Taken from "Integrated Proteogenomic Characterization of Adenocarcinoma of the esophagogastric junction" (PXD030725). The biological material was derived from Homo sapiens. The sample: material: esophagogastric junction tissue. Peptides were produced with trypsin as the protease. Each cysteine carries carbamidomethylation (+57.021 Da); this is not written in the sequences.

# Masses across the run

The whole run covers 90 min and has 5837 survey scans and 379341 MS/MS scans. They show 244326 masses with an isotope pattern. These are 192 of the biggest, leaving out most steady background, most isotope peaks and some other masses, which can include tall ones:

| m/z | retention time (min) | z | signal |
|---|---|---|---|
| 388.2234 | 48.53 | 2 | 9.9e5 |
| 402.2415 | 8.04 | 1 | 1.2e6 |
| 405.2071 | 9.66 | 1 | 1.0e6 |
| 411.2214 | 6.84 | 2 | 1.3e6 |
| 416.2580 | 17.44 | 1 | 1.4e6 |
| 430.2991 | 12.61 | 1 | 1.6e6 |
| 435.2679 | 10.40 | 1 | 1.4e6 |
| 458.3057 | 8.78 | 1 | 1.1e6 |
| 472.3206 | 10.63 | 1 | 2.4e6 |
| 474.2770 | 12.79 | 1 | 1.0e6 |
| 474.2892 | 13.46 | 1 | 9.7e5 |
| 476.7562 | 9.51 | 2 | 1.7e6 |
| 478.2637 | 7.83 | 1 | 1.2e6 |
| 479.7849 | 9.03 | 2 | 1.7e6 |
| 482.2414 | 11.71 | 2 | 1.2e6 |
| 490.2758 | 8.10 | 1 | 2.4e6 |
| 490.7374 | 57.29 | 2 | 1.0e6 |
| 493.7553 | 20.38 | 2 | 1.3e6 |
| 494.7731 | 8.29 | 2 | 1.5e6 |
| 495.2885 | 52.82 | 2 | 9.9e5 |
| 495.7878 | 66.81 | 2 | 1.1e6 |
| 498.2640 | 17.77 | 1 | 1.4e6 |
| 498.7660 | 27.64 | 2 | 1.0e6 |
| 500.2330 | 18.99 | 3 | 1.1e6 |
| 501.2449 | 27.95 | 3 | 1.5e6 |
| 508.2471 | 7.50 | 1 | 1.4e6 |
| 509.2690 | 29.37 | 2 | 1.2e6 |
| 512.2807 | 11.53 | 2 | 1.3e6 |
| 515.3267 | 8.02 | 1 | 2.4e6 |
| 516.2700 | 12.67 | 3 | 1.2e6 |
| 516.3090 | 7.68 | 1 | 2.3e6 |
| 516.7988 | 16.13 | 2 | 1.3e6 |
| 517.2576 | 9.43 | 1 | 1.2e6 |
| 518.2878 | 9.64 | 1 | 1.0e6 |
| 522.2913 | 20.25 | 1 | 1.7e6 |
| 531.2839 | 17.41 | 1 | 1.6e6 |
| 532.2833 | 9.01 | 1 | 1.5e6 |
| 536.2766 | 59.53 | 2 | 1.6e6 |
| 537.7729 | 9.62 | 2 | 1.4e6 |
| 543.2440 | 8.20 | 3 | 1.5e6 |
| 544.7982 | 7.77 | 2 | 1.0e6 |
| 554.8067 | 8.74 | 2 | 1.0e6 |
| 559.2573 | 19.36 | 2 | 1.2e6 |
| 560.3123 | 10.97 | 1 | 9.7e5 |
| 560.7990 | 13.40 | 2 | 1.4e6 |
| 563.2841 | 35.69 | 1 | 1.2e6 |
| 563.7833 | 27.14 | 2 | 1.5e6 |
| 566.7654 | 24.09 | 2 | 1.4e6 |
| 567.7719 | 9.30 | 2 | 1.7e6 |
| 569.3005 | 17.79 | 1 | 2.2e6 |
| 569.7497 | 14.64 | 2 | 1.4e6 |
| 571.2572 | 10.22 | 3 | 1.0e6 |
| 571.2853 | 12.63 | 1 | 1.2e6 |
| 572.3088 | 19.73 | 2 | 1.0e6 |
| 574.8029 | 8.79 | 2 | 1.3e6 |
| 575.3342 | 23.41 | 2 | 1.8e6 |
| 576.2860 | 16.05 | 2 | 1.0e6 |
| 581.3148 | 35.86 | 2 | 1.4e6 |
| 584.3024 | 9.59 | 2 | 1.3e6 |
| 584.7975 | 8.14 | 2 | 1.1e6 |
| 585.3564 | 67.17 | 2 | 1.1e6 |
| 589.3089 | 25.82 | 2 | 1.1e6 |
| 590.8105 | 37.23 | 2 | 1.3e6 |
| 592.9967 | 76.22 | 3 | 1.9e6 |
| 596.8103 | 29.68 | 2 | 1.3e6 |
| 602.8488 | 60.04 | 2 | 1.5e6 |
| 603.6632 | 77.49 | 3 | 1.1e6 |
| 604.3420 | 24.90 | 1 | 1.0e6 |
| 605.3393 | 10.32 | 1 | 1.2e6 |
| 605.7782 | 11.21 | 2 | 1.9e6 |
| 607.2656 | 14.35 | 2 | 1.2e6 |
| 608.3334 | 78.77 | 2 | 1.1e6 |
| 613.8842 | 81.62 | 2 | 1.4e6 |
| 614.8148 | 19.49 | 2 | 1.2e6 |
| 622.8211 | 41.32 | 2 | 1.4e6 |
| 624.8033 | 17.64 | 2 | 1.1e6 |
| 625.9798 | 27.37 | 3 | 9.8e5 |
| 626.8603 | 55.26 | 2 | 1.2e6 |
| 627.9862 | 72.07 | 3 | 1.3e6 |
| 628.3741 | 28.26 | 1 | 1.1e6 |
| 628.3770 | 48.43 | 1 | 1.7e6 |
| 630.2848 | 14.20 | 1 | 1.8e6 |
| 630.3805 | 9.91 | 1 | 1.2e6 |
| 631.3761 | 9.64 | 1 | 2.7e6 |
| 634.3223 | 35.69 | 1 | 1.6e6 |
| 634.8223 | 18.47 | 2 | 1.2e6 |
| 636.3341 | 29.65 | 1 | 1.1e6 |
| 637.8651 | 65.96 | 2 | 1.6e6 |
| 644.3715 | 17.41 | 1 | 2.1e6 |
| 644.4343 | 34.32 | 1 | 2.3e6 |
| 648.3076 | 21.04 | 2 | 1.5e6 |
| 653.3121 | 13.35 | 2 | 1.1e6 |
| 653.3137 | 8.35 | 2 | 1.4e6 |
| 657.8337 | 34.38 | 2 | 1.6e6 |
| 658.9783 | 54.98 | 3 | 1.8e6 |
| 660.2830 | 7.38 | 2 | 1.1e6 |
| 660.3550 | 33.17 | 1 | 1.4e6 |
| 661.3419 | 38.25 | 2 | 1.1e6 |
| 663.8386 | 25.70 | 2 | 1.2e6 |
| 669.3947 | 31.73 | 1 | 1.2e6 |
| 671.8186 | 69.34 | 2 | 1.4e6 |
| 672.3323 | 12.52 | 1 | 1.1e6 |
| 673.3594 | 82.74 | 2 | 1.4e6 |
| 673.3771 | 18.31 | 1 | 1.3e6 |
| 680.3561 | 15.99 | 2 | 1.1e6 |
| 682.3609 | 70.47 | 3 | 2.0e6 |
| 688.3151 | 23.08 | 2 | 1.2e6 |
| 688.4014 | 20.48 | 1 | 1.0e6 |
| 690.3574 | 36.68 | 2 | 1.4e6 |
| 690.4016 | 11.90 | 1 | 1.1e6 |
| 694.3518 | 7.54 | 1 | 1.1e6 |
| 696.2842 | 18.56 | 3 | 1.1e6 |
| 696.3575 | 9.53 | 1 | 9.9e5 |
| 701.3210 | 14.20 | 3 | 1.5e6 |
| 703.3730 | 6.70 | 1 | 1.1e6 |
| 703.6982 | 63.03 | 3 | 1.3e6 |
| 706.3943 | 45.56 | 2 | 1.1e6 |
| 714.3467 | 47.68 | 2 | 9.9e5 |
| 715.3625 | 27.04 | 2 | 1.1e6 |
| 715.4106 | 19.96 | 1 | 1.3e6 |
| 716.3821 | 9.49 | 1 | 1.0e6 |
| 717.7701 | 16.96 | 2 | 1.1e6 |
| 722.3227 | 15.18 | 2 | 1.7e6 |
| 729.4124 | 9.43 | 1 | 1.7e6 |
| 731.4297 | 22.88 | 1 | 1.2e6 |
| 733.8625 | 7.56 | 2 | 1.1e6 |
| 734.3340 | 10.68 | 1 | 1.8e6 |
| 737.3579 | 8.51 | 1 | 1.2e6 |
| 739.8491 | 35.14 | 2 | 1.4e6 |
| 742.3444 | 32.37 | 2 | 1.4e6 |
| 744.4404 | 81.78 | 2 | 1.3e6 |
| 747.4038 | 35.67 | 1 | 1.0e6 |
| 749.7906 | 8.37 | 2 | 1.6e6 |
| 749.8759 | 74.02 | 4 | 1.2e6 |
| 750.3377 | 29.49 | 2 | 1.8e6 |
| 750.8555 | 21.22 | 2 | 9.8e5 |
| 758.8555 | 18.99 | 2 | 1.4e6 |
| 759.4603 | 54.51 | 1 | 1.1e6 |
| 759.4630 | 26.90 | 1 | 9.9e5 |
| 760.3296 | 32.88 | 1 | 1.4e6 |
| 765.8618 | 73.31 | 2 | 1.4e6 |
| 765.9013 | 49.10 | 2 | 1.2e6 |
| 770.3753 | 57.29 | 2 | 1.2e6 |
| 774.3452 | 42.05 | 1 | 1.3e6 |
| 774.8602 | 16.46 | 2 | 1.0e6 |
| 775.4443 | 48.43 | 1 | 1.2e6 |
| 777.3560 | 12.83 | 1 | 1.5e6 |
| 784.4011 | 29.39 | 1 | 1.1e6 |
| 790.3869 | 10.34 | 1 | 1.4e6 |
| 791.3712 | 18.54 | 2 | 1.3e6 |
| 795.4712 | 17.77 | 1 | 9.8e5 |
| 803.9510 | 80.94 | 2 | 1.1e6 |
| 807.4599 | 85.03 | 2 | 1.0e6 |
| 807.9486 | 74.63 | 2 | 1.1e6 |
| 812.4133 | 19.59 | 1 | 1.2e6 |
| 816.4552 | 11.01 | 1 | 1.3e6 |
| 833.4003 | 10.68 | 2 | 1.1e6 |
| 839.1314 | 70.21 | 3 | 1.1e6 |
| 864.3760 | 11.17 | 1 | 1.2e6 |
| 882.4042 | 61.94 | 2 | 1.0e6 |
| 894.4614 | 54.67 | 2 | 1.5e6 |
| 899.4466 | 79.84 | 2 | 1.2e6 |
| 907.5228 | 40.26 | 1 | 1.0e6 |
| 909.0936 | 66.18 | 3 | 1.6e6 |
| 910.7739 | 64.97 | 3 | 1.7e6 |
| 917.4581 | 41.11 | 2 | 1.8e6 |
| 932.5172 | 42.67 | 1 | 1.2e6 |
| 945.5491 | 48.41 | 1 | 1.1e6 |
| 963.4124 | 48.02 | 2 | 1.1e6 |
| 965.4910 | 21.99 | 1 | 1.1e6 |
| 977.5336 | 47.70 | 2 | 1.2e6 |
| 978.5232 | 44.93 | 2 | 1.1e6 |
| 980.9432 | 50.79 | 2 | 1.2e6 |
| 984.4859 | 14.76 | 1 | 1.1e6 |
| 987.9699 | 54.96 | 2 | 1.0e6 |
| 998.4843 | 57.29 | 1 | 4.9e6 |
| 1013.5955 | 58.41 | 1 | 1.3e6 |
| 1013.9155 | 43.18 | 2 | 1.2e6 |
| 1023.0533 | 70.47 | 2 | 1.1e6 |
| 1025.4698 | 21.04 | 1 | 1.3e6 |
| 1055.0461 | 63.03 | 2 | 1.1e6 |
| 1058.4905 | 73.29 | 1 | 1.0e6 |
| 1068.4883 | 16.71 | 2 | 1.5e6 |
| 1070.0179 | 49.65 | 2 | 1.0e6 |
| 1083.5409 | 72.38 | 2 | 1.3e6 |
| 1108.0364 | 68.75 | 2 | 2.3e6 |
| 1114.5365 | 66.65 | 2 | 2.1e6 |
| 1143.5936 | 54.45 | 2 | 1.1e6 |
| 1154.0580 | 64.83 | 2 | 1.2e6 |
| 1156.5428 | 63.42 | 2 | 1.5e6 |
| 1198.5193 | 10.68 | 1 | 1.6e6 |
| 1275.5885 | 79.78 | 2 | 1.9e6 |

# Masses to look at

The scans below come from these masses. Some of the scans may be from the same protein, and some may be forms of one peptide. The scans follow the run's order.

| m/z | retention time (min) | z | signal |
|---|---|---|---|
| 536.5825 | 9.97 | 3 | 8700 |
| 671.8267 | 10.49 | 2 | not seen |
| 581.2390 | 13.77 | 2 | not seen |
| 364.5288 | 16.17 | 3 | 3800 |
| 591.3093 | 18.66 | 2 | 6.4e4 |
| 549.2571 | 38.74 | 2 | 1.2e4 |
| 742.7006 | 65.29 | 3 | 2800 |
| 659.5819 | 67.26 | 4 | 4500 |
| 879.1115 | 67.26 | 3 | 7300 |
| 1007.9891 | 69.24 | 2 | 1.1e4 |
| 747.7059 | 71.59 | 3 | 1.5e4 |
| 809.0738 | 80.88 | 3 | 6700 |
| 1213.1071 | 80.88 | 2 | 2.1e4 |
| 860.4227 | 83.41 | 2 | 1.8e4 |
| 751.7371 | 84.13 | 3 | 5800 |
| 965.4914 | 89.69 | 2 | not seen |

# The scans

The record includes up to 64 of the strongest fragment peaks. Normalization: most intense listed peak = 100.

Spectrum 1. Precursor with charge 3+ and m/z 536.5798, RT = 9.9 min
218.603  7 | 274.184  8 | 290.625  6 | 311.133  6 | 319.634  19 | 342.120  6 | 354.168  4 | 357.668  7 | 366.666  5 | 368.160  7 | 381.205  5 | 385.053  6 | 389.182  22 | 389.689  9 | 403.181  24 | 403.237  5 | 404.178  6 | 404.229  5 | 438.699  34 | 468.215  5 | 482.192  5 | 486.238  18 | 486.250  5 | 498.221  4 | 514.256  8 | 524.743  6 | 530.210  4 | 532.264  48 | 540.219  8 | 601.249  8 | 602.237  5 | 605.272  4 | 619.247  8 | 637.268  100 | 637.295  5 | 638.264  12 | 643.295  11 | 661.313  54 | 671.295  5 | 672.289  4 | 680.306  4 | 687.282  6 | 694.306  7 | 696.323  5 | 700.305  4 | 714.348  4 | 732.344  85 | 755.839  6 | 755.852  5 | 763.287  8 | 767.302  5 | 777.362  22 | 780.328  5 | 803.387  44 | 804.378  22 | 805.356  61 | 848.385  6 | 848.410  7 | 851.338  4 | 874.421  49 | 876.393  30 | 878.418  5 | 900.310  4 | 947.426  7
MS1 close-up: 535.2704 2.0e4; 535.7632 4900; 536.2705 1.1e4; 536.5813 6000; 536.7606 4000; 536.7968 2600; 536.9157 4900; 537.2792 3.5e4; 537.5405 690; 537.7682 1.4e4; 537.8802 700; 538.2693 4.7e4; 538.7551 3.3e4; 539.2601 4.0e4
Fragment ions:
* 274.184 = y2 +VR
* 532.264 = y4 +EE
* 661.313 = y5 +E
* 732.344 = y6 +A
* 803.387 = y7 +A
* 874.421 = y8 +A
* 486.238 = y9(2+) +P
* 755.852 = y16(2+)
* 290.625 = b7(2+)
* 637.268 = b8 +G
* 805.356 = b10 +PA
* 403.181 = b10(2+)
* 876.393 = b11 +A
* 438.699 = b11(2+)
* 947.426 = b12 +A
* 514.256 = y4-18
* 643.295 = y5-18
* 714.348 = y6-18
* 357.668 = y6-18(2+)
* 619.247 = b8-18
* 777.362 = a10
Likeliest peptide: PSSHGGGGPAAAEEEVR
Match probability: 99%
From: Diacylglycerol O-acyltransferase 1 (DGAT1, O75907)

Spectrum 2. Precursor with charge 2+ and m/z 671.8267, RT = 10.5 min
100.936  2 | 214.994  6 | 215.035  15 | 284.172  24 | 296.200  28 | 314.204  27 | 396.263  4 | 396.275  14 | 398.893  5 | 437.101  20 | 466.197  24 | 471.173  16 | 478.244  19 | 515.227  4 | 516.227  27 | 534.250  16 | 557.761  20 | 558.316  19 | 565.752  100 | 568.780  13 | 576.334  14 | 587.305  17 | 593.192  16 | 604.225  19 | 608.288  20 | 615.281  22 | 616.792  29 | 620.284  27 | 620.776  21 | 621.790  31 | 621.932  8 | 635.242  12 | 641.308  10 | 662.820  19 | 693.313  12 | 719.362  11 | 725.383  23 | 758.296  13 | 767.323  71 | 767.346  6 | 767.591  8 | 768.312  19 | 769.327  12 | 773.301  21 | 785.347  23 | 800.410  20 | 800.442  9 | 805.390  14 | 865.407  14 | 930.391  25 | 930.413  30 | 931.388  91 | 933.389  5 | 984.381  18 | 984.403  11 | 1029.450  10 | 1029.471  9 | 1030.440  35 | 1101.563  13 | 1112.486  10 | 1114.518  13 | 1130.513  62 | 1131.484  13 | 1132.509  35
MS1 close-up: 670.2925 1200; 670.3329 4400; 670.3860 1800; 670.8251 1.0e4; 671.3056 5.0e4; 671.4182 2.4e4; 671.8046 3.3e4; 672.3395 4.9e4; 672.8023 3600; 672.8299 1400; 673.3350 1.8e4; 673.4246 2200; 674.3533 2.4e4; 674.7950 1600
Fragment ions:
* 284.172 = y2 +HK
* 478.244 = y4 +HG
* 767.323 = y6 +CE
* 930.391 = y7 +Y
* 1029.450 = y8 +V
* 515.227 = y8(2+)
* 1130.513 = y9 +T
* 565.752 = y9(2+)
* 615.281 = y10(2+) +V
* 314.204 = b3 +LVT
* 576.334 = b5 +VY
* 865.407 = b7 +CE
* 1112.486 = y9-18
* 296.200 = b3-18
* 558.316 = b5-18
* 662.820 = parent-18(2+)
Likeliest peptide: LVTVYCEHGHK
Match probability: 99%
From: 2-oxoadipate dehydrogenase complex component E1 (DHTKD1, Q96HY7)

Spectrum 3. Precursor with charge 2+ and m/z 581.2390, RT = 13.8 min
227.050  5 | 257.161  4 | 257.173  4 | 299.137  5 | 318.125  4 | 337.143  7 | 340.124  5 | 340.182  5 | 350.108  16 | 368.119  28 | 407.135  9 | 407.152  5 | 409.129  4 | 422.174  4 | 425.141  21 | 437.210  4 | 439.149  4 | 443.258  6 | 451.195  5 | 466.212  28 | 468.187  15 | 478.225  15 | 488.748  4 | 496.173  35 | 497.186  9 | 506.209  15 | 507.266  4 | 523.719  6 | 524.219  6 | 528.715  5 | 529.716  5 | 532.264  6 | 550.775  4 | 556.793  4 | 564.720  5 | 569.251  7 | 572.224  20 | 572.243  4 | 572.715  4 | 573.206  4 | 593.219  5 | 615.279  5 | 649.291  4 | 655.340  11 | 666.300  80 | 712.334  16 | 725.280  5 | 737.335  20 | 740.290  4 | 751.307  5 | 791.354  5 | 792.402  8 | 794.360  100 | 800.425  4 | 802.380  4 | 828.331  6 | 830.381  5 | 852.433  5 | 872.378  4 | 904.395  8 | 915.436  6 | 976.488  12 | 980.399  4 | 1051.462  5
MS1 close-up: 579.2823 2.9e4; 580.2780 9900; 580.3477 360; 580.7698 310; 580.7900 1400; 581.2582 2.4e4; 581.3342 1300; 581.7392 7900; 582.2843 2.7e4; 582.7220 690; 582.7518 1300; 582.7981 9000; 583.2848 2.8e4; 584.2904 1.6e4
Fragment ions:
* 422.174 = y3 +SCR
* 569.251 = y4 +F
* 666.300 = y5 +P
* 737.335 = y6 +A
* 794.360 = y7 +G
* 466.212 = y8(2+) +H
* 523.719 = y9(2+) +D
* 368.119 = b3 +DDH
* 425.141 = b4 +G
* 496.173 = b5 +A
* 740.290 = b7 +PF
* 318.125 = y2-17
* 350.108 = b3-18
* 407.135 = b4-18
* 340.124 = a3
* 572.243 = parent-18(2+)
* 524.219 = y9(2+) 13C
Likeliest peptide: DDHGAPFSCR
Match probability: 99%
From: Intercellular adhesion molecule 3 (ICAM3, P32942)

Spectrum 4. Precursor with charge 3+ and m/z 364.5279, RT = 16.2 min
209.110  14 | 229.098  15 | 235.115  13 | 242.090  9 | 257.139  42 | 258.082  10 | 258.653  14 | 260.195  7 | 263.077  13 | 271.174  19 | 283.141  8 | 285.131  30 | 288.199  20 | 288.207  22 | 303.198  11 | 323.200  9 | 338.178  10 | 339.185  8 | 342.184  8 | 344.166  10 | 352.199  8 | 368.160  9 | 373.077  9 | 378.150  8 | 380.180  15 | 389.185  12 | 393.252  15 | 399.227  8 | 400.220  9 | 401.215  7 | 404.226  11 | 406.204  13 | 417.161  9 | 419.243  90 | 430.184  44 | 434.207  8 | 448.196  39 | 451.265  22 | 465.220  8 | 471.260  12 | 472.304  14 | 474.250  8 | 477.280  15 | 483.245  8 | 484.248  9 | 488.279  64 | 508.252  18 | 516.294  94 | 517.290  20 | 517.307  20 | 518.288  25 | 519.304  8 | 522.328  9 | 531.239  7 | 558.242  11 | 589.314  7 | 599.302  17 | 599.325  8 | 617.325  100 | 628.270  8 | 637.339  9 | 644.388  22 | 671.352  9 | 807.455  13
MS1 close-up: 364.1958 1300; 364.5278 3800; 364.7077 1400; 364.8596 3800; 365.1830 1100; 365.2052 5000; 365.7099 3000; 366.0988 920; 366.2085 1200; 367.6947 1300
Fragment ions:
* 288.199 = y2 +LR
* 419.243 = y3 +M
* 516.294 = y4 +P
* 258.653 = y4(2+)
* 644.388 = y5 +K
* 807.455 = y6 +Y
* 404.226 = y6(2+)
* 285.131 = b2 +HF
* 448.196 = b3 +Y
* 271.174 = y2-17
* 430.184 = b3-18
* 257.139 = a2
* 342.184 = int PML
Likeliest peptide: HFYKPMLR
Match probability: 99%
From: Diacylglycerol O-acyltransferase 1 (DGAT1, O75907)

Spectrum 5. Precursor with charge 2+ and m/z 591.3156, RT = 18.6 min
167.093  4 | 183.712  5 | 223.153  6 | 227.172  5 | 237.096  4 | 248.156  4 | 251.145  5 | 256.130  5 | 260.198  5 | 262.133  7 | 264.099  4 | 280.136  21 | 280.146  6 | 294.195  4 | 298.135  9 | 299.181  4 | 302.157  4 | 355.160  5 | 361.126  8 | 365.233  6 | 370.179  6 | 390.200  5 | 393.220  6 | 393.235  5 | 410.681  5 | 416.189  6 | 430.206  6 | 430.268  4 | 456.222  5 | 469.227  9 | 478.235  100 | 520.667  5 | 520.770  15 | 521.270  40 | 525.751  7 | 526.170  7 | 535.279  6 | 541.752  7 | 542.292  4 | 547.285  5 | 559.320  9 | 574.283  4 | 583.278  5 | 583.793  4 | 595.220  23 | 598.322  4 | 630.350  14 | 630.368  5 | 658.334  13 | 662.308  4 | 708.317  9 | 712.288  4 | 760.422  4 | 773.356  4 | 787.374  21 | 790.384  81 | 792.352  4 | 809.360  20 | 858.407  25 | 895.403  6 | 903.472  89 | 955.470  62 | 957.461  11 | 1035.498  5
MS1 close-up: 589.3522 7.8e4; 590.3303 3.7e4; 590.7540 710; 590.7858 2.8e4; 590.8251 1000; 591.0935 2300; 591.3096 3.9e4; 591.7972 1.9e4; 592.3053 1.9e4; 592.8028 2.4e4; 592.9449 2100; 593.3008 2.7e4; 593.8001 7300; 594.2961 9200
Fragment ions:
* 248.156 = y2 +TK
* 521.270 = y4 +CI
* 658.334 = y5 +H
* 787.374 = y6 +E
* 858.407 = y7 +A
* 955.470 = y8 +P
* 478.235 = y8(2+)
* 227.172 = b2 +LL
* 469.227 = y8-18(2+)
* 298.135 = int PAE
Likeliest peptide: LLPAEHCITK
Match probability: 99%
From: Zinc finger MIZ domain-containing protein 1 (ZMIZ1, Q9ULJ6) (or a close relative)
Probable second peptide in the scan: AAHLCAEAALR (2+), giving b3 280.136, b4 393.220, y5 559.320, y6 630.350, y7 790.384, b9 895.403

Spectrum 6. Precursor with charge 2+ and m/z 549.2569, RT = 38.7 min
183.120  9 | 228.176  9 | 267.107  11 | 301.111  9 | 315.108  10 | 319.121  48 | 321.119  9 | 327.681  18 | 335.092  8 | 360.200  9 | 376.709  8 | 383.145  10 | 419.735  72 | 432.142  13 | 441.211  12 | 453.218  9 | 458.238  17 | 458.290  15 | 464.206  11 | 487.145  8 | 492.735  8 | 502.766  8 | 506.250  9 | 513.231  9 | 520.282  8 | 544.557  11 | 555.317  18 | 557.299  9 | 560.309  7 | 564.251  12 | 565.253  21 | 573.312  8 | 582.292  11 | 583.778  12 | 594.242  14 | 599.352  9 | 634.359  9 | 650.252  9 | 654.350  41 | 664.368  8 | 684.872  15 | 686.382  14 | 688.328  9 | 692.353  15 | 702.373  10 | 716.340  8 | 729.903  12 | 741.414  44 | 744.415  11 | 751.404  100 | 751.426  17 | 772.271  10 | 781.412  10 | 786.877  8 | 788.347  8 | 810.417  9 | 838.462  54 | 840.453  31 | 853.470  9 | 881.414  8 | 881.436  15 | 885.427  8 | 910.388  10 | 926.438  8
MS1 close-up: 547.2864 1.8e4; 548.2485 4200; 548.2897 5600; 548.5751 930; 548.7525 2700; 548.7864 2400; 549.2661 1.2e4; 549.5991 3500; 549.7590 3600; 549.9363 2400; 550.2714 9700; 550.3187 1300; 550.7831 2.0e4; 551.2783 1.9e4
Fragment ions:
* 458.238 = y4
* 557.299 = y5 +V
* 654.350 = y6 +P
* 327.681 = y6(2+)
* 751.404 = y7 +P
* 441.211 = y4-17
* 319.121 = a2
Likeliest peptide: CWPPVPGER
Match probability: 98%
From: Glutathione hydrolase 5 proenzyme (GGT5, P36269)

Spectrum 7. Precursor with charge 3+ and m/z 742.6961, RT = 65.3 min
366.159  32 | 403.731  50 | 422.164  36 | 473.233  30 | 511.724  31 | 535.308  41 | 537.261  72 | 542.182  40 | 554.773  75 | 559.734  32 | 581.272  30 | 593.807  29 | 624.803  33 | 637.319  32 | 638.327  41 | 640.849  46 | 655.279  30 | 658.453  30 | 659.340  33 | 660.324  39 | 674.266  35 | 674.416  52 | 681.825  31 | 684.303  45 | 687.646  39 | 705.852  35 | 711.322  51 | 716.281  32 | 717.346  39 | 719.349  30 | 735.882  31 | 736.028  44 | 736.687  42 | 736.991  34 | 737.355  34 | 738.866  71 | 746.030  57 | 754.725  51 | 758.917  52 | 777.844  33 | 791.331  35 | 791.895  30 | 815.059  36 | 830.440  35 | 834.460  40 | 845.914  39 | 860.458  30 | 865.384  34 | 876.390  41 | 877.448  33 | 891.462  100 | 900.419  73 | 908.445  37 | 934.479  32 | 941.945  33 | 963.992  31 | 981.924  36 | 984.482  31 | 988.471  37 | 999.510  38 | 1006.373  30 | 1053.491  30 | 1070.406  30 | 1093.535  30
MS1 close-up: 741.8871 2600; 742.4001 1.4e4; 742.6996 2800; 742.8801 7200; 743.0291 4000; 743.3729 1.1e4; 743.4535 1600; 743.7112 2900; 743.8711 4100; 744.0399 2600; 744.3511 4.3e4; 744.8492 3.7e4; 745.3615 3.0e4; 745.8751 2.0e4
Fragment ions:
* 674.416 = y6
* 834.460 = y7 +C
* 891.462 = y8 +G
* 537.261 = b9-18(2+)
* 593.807 = b10-18(2+)
Likeliest peptide: AFQRPFEQSLMGCLTVVSR
Match probability: 60%
Other possibilities: other (confidence 40%)
From: Zinc finger MIZ domain-containing protein 1 (ZMIZ1, Q9ULJ6), if the peptide is right

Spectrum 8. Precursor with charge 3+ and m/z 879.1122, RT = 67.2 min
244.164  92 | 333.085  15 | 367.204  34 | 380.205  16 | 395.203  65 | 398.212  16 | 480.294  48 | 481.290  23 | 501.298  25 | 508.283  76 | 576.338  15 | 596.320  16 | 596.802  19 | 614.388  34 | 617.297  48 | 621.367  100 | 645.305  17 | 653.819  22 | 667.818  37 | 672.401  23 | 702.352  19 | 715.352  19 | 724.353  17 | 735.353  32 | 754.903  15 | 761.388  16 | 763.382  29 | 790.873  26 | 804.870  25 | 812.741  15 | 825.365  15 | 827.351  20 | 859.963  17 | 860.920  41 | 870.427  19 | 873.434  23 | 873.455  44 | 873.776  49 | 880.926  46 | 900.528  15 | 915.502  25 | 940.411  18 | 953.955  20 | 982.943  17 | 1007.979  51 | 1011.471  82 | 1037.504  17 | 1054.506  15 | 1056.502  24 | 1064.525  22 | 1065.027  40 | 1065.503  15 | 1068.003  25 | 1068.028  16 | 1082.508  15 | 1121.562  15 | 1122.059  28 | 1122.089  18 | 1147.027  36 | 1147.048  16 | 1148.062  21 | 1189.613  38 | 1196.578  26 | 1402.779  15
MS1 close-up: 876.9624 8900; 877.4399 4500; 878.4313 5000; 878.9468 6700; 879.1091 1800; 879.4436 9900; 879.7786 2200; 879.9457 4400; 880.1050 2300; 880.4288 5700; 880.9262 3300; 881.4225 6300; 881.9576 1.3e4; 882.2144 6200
Fragment ions:
* 244.164 = y2 +PK
* 501.298 = y5 +SAV
* 614.388 = y6 +I
* 915.502 = y8 +WD
* 1007.979 = y18(2+)
* 1064.525 = y19(2+) +L
* 1189.613 = y21(2+) +HL
* 395.203 = b4
* 508.283 = b5 +L
* 621.367 = b6 +L
* 617.297 = b12(2+)
* 667.818 = b13(2+) +T
* 724.353 = b14(2+) +I
* 860.920 = b16(2+) +CL
* 953.955 = b17(2+) +W
* 1011.471 = b18(2+) +D
* 1068.003 = b19(2+) +I
* 1147.048 = b21(2+) +SA
* 1196.578 = b22(2+) +V
* 761.388 = y13-18(2+)
* 715.352 = b14-18(2+)
* 480.294 = a5
* 873.434 = parent-17(3+)
* 873.776 = parent-17(3+) 13C
* 1065.027 = y19(2+) 13C
Likeliest peptide: LSGHLLSASDDHTICLWDISAVPK
Match probability: 99%
From: Histone-binding protein RBBP4 (RBBP4, Q09028)

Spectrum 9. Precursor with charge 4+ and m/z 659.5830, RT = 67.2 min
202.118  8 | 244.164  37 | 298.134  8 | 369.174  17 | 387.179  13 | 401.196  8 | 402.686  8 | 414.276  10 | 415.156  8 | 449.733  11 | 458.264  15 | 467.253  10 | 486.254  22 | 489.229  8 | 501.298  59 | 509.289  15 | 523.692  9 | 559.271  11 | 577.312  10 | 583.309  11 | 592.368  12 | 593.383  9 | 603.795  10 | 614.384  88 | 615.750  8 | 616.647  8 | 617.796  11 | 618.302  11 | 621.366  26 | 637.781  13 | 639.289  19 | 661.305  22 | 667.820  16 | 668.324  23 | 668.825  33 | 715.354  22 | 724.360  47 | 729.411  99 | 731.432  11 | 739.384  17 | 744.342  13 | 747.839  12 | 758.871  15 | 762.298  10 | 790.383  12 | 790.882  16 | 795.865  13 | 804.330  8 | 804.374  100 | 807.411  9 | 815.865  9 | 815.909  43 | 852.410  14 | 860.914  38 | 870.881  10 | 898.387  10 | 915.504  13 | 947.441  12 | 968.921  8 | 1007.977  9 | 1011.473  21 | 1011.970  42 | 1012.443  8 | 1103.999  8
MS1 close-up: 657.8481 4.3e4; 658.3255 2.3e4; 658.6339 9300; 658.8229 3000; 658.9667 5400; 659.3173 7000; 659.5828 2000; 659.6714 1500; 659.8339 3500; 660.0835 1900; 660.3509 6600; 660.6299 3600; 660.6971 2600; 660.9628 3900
The same neutral mass as scan 8, at another charge and at about the same time. The peaks in common include scan 8's b14(2+), b16(2+), b18(2+), y2, y5, y6, y8 and y18(2+).
Fragment ions:
* 244.164 = y2 +PK
* 414.276 = y4 +AV
* 501.298 = y5 +S
* 614.384 = y6 +I
* 729.411 = y7 +D
* 915.504 = y8 +W
* 1007.977 = y18(2+)
* 621.366 = b6
* 667.820 = b13(2+)
* 724.360 = b14(2+) +I
* 804.374 = b15(2+) +C
* 860.914 = b16(2+) +L
* 1011.473 = b18(2+) +WD
* 449.733 = y8-17(2+)
* 715.354 = b14-18(2+)
* 668.324 = b13(2+) 13C
* 668.825 = b13(2+) 13C2
* 1011.970 = b18(2+) 13C
Likeliest peptide: LSGHLLSASDDHTICLWDISAVPK
Match probability: 90%
From: Histone-binding protein RBBP4 (RBBP4, Q09028)

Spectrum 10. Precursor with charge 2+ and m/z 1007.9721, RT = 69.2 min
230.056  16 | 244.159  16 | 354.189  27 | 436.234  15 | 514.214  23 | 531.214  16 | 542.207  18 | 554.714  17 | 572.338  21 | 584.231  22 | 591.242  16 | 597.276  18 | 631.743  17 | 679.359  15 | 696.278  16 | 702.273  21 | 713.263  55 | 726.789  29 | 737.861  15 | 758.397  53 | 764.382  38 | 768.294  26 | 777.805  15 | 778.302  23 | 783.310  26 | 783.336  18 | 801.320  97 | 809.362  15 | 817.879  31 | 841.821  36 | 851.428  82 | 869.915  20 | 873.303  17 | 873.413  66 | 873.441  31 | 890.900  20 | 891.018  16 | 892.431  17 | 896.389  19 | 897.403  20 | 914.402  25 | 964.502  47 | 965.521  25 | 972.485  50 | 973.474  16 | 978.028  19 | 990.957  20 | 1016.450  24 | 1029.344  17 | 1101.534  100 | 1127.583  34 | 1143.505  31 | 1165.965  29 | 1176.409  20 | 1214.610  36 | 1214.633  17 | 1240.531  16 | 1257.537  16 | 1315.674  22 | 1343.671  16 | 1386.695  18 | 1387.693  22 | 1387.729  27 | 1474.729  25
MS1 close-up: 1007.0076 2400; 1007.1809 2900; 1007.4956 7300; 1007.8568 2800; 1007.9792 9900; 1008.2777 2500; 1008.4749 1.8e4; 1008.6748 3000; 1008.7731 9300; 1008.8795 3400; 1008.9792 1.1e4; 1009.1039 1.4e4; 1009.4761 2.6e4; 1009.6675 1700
Fragment ions:
* 572.338 = y4
* 758.397 = y6 +GE
* 873.413 = y7 +D
* 972.485 = y8 +V
* 1101.534 = y9 +E
* 1214.610 = y10 +L
* 1315.674 = y11 +T
* 1386.695 = y12 +A
* 542.207 = b4
* 801.320 = b7 +SAT
* 914.402 = b8 +L
* 1257.537 = b11 +EVD
* 783.310 = b7-18
* 896.389 = b8-18
* 1387.693 = y12 13C
Likeliest peptide: SFFCSATLEVDGEFLHR
Match probability: 99%
From: Intercellular adhesion molecule 3 (ICAM3, P32942)

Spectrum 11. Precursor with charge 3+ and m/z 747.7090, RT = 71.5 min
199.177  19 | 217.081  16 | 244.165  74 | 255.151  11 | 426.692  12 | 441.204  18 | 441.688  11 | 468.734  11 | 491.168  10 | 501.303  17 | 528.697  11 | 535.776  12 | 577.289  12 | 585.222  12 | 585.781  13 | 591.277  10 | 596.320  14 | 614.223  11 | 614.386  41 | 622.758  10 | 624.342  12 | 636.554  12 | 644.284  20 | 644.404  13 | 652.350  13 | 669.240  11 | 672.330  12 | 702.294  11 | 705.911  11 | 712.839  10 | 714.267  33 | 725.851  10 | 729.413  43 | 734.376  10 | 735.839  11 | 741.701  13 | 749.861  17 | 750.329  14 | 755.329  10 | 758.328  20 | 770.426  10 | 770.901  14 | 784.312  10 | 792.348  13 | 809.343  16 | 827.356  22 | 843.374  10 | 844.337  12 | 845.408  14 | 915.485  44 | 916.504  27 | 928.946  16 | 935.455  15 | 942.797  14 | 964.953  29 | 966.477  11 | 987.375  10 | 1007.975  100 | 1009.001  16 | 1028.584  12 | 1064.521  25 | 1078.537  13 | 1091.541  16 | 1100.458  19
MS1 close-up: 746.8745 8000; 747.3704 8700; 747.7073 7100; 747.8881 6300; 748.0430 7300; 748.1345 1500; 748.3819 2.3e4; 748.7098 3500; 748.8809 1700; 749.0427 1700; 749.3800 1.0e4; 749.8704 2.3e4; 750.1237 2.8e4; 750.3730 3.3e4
Compared with scan 9, the neutral mass is about 394.20 Da lighter. The peaks in common include that scan's y2, y5, y6, y7, y8 and y18(2+).
Fragment ions:
* 244.165 = y2 +PK
* 501.303 = y5 +SAV
* 614.386 = y6 +I
* 729.413 = y7 +D
* 915.485 = y8 +W
* 1028.584 = y9 +L
* 928.946 = y16(2+)
* 1007.975 = y18(2+) +SA
* 1064.521 = y19(2+) +L
* 199.177 = a2
* 741.701 = parent-18(3+)
Likeliest peptide: LLSASDDHTICLWDISAVPK
Match probability: 90%
From: Histone-binding protein RBBP4 (RBBP4, Q09028)

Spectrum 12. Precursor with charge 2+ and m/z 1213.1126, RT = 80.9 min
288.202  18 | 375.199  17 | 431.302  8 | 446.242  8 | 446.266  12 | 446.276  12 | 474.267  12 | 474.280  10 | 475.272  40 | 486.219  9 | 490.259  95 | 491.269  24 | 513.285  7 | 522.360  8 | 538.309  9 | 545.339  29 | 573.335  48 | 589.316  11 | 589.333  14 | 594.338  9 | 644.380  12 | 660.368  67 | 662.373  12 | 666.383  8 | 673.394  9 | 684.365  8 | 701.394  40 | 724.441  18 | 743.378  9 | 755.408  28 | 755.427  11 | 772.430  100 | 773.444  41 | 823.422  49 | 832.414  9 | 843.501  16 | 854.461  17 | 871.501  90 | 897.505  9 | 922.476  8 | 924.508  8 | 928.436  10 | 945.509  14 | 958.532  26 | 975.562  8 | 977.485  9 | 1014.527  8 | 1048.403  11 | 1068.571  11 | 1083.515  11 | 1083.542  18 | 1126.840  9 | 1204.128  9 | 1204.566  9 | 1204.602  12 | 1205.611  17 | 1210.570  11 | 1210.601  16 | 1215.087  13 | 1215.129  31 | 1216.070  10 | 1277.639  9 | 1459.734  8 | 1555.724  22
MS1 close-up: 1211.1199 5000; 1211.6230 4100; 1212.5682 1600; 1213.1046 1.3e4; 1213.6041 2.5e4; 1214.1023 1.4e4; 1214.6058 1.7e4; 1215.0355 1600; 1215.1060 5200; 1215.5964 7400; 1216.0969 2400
Fragment ions:
* 288.202 = y2 +LR
* 490.259 = y4 +SD
* 589.333 = y5 +V
* 660.368 = y6 +A
* 823.422 = y7 +Y
* 1210.601 = y11
* 375.199 = b3 +FLN
* 474.267 = b4 +V
* 573.335 = b5 +V
* 701.394 = b6 +Q
* 772.430 = b7 +A
* 871.501 = b8 +V
* 958.532 = b9 +S
* 684.365 = b6-17
* 755.408 = b7-17
* 854.461 = b8-17
* 1068.571 = b10-18
* 446.276 = a4
* 545.339 = a5
* 843.501 = a8
* 1204.602 = parent-17(2+)
Likeliest peptide: FLNVVQAVSQEGACVYAVSDLR
Match probability: 99%
From: Glutathione hydrolase 5 proenzyme (GGT5, P36269)

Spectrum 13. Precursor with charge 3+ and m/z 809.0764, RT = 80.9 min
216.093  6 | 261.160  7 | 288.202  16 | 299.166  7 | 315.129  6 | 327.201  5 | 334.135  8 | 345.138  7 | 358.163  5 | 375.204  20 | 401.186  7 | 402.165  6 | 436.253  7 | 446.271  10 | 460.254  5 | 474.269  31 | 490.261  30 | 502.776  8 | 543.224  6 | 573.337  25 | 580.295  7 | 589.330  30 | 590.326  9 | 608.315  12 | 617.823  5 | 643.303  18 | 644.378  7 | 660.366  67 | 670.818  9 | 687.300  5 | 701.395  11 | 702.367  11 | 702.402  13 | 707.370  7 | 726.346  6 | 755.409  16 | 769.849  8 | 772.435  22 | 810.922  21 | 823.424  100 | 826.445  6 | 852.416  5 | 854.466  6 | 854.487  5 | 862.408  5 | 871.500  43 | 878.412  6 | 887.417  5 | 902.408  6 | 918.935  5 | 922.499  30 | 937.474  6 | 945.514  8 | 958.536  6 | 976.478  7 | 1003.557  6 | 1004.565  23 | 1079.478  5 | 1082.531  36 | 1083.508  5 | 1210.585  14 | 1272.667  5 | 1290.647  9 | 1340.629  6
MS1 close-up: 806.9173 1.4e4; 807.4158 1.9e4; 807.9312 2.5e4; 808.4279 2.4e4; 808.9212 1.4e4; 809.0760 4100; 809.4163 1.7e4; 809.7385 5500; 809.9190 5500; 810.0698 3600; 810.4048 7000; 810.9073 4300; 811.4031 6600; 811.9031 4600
The same neutral mass as scan 12, at another charge and at about the same time. Shared peaks include scan 12's b8, b9, y2, y4, y5, y6, y7 and y11.
Fragment ions:
* 288.202 = y2 +LR
* 490.261 = y4 +SD
* 589.330 = y5 +V
* 660.366 = y6 +A
* 823.424 = y7 +Y
* 922.499 = y8 +V
* 1082.531 = y9 +C
* 1210.585 = y11 +GA
* 976.478 = y18(2+)
* 261.160 = b2 +FL
* 375.204 = b3 +N
* 474.269 = b4 +V
* 573.337 = b5 +V
* 701.395 = b6 +Q
* 772.435 = b7 +A
* 871.500 = b8 +V
* 958.536 = b9 +S
* 1272.667 = b12 +QEG
* 755.409 = b7-17
* 854.487 = b8-17
* 315.129 = int QEG
* 327.201 = int LNV
* 345.138 = int SQE
Likeliest peptide: FLNVVQAVSQEGACVYAVSDLR
Match probability: 99%
From: Glutathione hydrolase 5 proenzyme (GGT5, P36269)

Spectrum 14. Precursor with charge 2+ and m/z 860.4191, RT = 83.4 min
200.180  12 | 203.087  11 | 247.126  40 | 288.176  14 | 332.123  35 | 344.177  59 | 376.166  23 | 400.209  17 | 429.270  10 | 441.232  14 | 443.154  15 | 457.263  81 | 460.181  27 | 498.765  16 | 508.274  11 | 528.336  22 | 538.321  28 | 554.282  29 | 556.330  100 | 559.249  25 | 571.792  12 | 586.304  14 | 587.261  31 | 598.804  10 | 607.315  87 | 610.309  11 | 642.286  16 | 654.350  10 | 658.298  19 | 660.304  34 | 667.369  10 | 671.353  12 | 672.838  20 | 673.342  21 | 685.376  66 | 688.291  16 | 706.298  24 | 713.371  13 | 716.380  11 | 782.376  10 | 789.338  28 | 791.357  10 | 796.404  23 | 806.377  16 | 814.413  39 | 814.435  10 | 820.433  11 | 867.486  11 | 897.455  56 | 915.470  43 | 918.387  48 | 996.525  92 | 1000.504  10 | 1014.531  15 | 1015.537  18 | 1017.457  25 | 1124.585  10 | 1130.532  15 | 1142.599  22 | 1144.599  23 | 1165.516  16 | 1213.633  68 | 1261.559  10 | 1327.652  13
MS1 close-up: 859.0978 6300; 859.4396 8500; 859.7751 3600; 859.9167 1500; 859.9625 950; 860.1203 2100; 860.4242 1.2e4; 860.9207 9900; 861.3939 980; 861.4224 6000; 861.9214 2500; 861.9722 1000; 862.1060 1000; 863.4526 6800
Fragment ions:
* 247.126 = y2 +VE
* 376.166 = y3 +E
* 706.298 = y6 +QAM
* 344.177 = b3 +TLE
* 457.263 = b4 +L
* 556.330 = b5 +V
* 685.376 = b6 +E
* 814.413 = b7 +E
* 915.470 = b8 +T
* 1014.531 = b9 +V
* 1142.599 = b10 +Q
* 1213.633 = b11 +A
* 688.291 = y6-18
* 1017.457 = y9-18
* 538.321 = b5-18
* 667.369 = b6-18
* 796.404 = b7-18
* 897.455 = b8-18
* 996.525 = b9-18
* 1124.585 = b10-18
* 1327.652 = b12-17
* 429.270 = a4
* 528.336 = a5
* 332.123 = int AME
* 460.181 = int QAME
* 1015.537 = b9 13C
Likeliest peptide: TLELVEETVQAMEVE
Match probability: 99%
From: Proteasome subunit beta type-10 (PSMB10, P40306)

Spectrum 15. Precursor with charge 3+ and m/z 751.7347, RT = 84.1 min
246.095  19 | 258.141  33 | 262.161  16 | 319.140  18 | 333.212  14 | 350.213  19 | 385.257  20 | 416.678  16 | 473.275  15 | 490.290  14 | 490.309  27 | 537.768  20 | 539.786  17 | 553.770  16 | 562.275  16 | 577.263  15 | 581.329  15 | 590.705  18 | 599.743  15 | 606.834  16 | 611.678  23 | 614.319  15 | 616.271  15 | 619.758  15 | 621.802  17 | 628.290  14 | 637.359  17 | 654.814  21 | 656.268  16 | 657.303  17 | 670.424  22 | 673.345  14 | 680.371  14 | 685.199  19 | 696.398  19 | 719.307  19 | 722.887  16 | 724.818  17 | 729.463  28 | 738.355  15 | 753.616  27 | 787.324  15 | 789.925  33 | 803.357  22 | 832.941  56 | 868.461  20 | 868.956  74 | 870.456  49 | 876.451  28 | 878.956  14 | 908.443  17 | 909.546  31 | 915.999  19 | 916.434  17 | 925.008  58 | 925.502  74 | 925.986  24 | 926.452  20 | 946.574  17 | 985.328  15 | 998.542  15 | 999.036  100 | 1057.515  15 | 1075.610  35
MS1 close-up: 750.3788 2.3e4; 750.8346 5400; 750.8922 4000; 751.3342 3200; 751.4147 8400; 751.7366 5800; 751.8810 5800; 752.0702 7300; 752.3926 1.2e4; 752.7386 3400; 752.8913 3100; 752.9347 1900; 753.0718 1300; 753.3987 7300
Fragment ions:
* 385.257 = y3 +PLR
* 670.424 = y6 +VSV
* 946.574 = y8 +YL
* 1075.610 = y9 +E
* 606.834 = y10(2+) +H
* 680.371 = y11(2+) +F
* 832.941 = y14(2+) +SAF
* 868.461 = y15(2+) +A
* 925.008 = y16(2+) +L
* 998.542 = y17(2+) +F
* 258.141 = b3 +TGV
* 915.999 = y16-18(2+)
* 876.451 = b9-18
* 925.986 = b17-18(2+)
* 925.502 = y16(2+) 13C
Likeliest peptide: TGVFLASAFFHEYLVSVPLR
Match probability: 99%
From: Diacylglycerol O-acyltransferase 1 (DGAT1, O75907)

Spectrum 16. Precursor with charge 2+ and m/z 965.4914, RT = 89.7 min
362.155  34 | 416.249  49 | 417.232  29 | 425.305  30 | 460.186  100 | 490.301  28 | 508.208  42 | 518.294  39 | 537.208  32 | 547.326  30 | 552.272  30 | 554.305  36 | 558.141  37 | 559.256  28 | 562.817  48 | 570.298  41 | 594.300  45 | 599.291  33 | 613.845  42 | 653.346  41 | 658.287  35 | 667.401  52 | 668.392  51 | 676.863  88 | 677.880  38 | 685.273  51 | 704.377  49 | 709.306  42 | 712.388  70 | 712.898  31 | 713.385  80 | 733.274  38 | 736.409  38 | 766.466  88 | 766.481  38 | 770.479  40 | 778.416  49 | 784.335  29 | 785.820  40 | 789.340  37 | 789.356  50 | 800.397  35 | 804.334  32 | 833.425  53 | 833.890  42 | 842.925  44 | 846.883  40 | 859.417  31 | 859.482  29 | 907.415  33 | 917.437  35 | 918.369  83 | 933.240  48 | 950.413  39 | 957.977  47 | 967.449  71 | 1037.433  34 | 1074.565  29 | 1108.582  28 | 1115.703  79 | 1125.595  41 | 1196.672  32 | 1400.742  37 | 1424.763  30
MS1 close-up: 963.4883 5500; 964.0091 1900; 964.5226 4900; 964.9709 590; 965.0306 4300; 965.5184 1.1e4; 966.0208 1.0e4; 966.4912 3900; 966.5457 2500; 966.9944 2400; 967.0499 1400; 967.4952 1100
Against scan 14, the neutral mass is about 210.14 Da heavier. Shifted by that mass: scan 14's b4 to 667.401 (b6 here), b5 to 766.466 (b7 here), b8 to 1125.595 (b10 here).
Fragment ions:
* 667.401 = b6
* 766.466 = b7 +V
* 1125.595 = b10 +EET
Likeliest peptide: PLTLELVEETVQAMEVE
Match probability: 60%
Other possibilities: other (confidence 40%)
From: Proteasome subunit beta type-10 (PSMB10, P40306), if the peptide is right

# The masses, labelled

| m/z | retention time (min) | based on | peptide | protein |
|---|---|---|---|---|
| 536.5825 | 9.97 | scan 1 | PSSHGGGGPAAAEEEVR | DGAT1 |
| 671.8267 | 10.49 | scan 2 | LVTVYCEHGHK | DHTKD1 |
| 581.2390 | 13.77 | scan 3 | DDHGAPFSCR | ICAM3 |
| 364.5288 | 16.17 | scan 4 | HFYKPMLR | DGAT1 |
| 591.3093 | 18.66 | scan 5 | LLPAEHCITK | ZMIZ1 (or a close relative) |
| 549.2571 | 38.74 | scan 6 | CWPPVPGER | GGT5 |
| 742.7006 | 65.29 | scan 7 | AFQRPFEQSLMGCLTVVSR (uncertain) | ZMIZ1, if the peptide is right |
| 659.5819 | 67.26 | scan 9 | LSGHLLSASDDHTICLWDISAVPK | RBBP4 |
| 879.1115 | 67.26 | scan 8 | LSGHLLSASDDHTICLWDISAVPK | RBBP4 |
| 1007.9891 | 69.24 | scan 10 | SFFCSATLEVDGEFLHR | ICAM3 |
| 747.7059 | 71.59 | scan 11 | LLSASDDHTICLWDISAVPK | RBBP4 |
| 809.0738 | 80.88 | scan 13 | FLNVVQAVSQEGACVYAVSDLR | GGT5 |
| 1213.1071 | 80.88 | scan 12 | FLNVVQAVSQEGACVYAVSDLR | GGT5 |
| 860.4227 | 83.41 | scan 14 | TLELVEETVQAMEVE | PSMB10 |
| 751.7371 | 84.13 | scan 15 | TGVFLASAFFHEYLVSVPLR | DGAT1 |
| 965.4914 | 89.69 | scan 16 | PLTLELVEETVQAMEVE (uncertain) | PSMB10, if the peptide is right |

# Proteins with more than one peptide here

- Scans 1, 4 and 15: 3 peptides of Diacylglycerol O-acyltransferase 1 (DGAT1, O75907). These scans cover residues 16-32, 388-395 and 405-424 of its 488 residues.
- Scans 3 and 10: 2 peptides of Intercellular adhesion molecule 3 (ICAM3, P32942). These scans cover residues 182-191 and 372-388 of its 547 residues.
- Scans 6, 12 and 13: 2 peptides of Glutathione hydrolase 5 proenzyme (GGT5, P36269). These scans cover residues 458-466 and 557-578 of its 586 residues.
- Scans 8, 9 and 11: 2 peptides of Histone-binding protein RBBP4 (RBBP4, Q09028). These scans cover residues 189-212 of its 425 residues.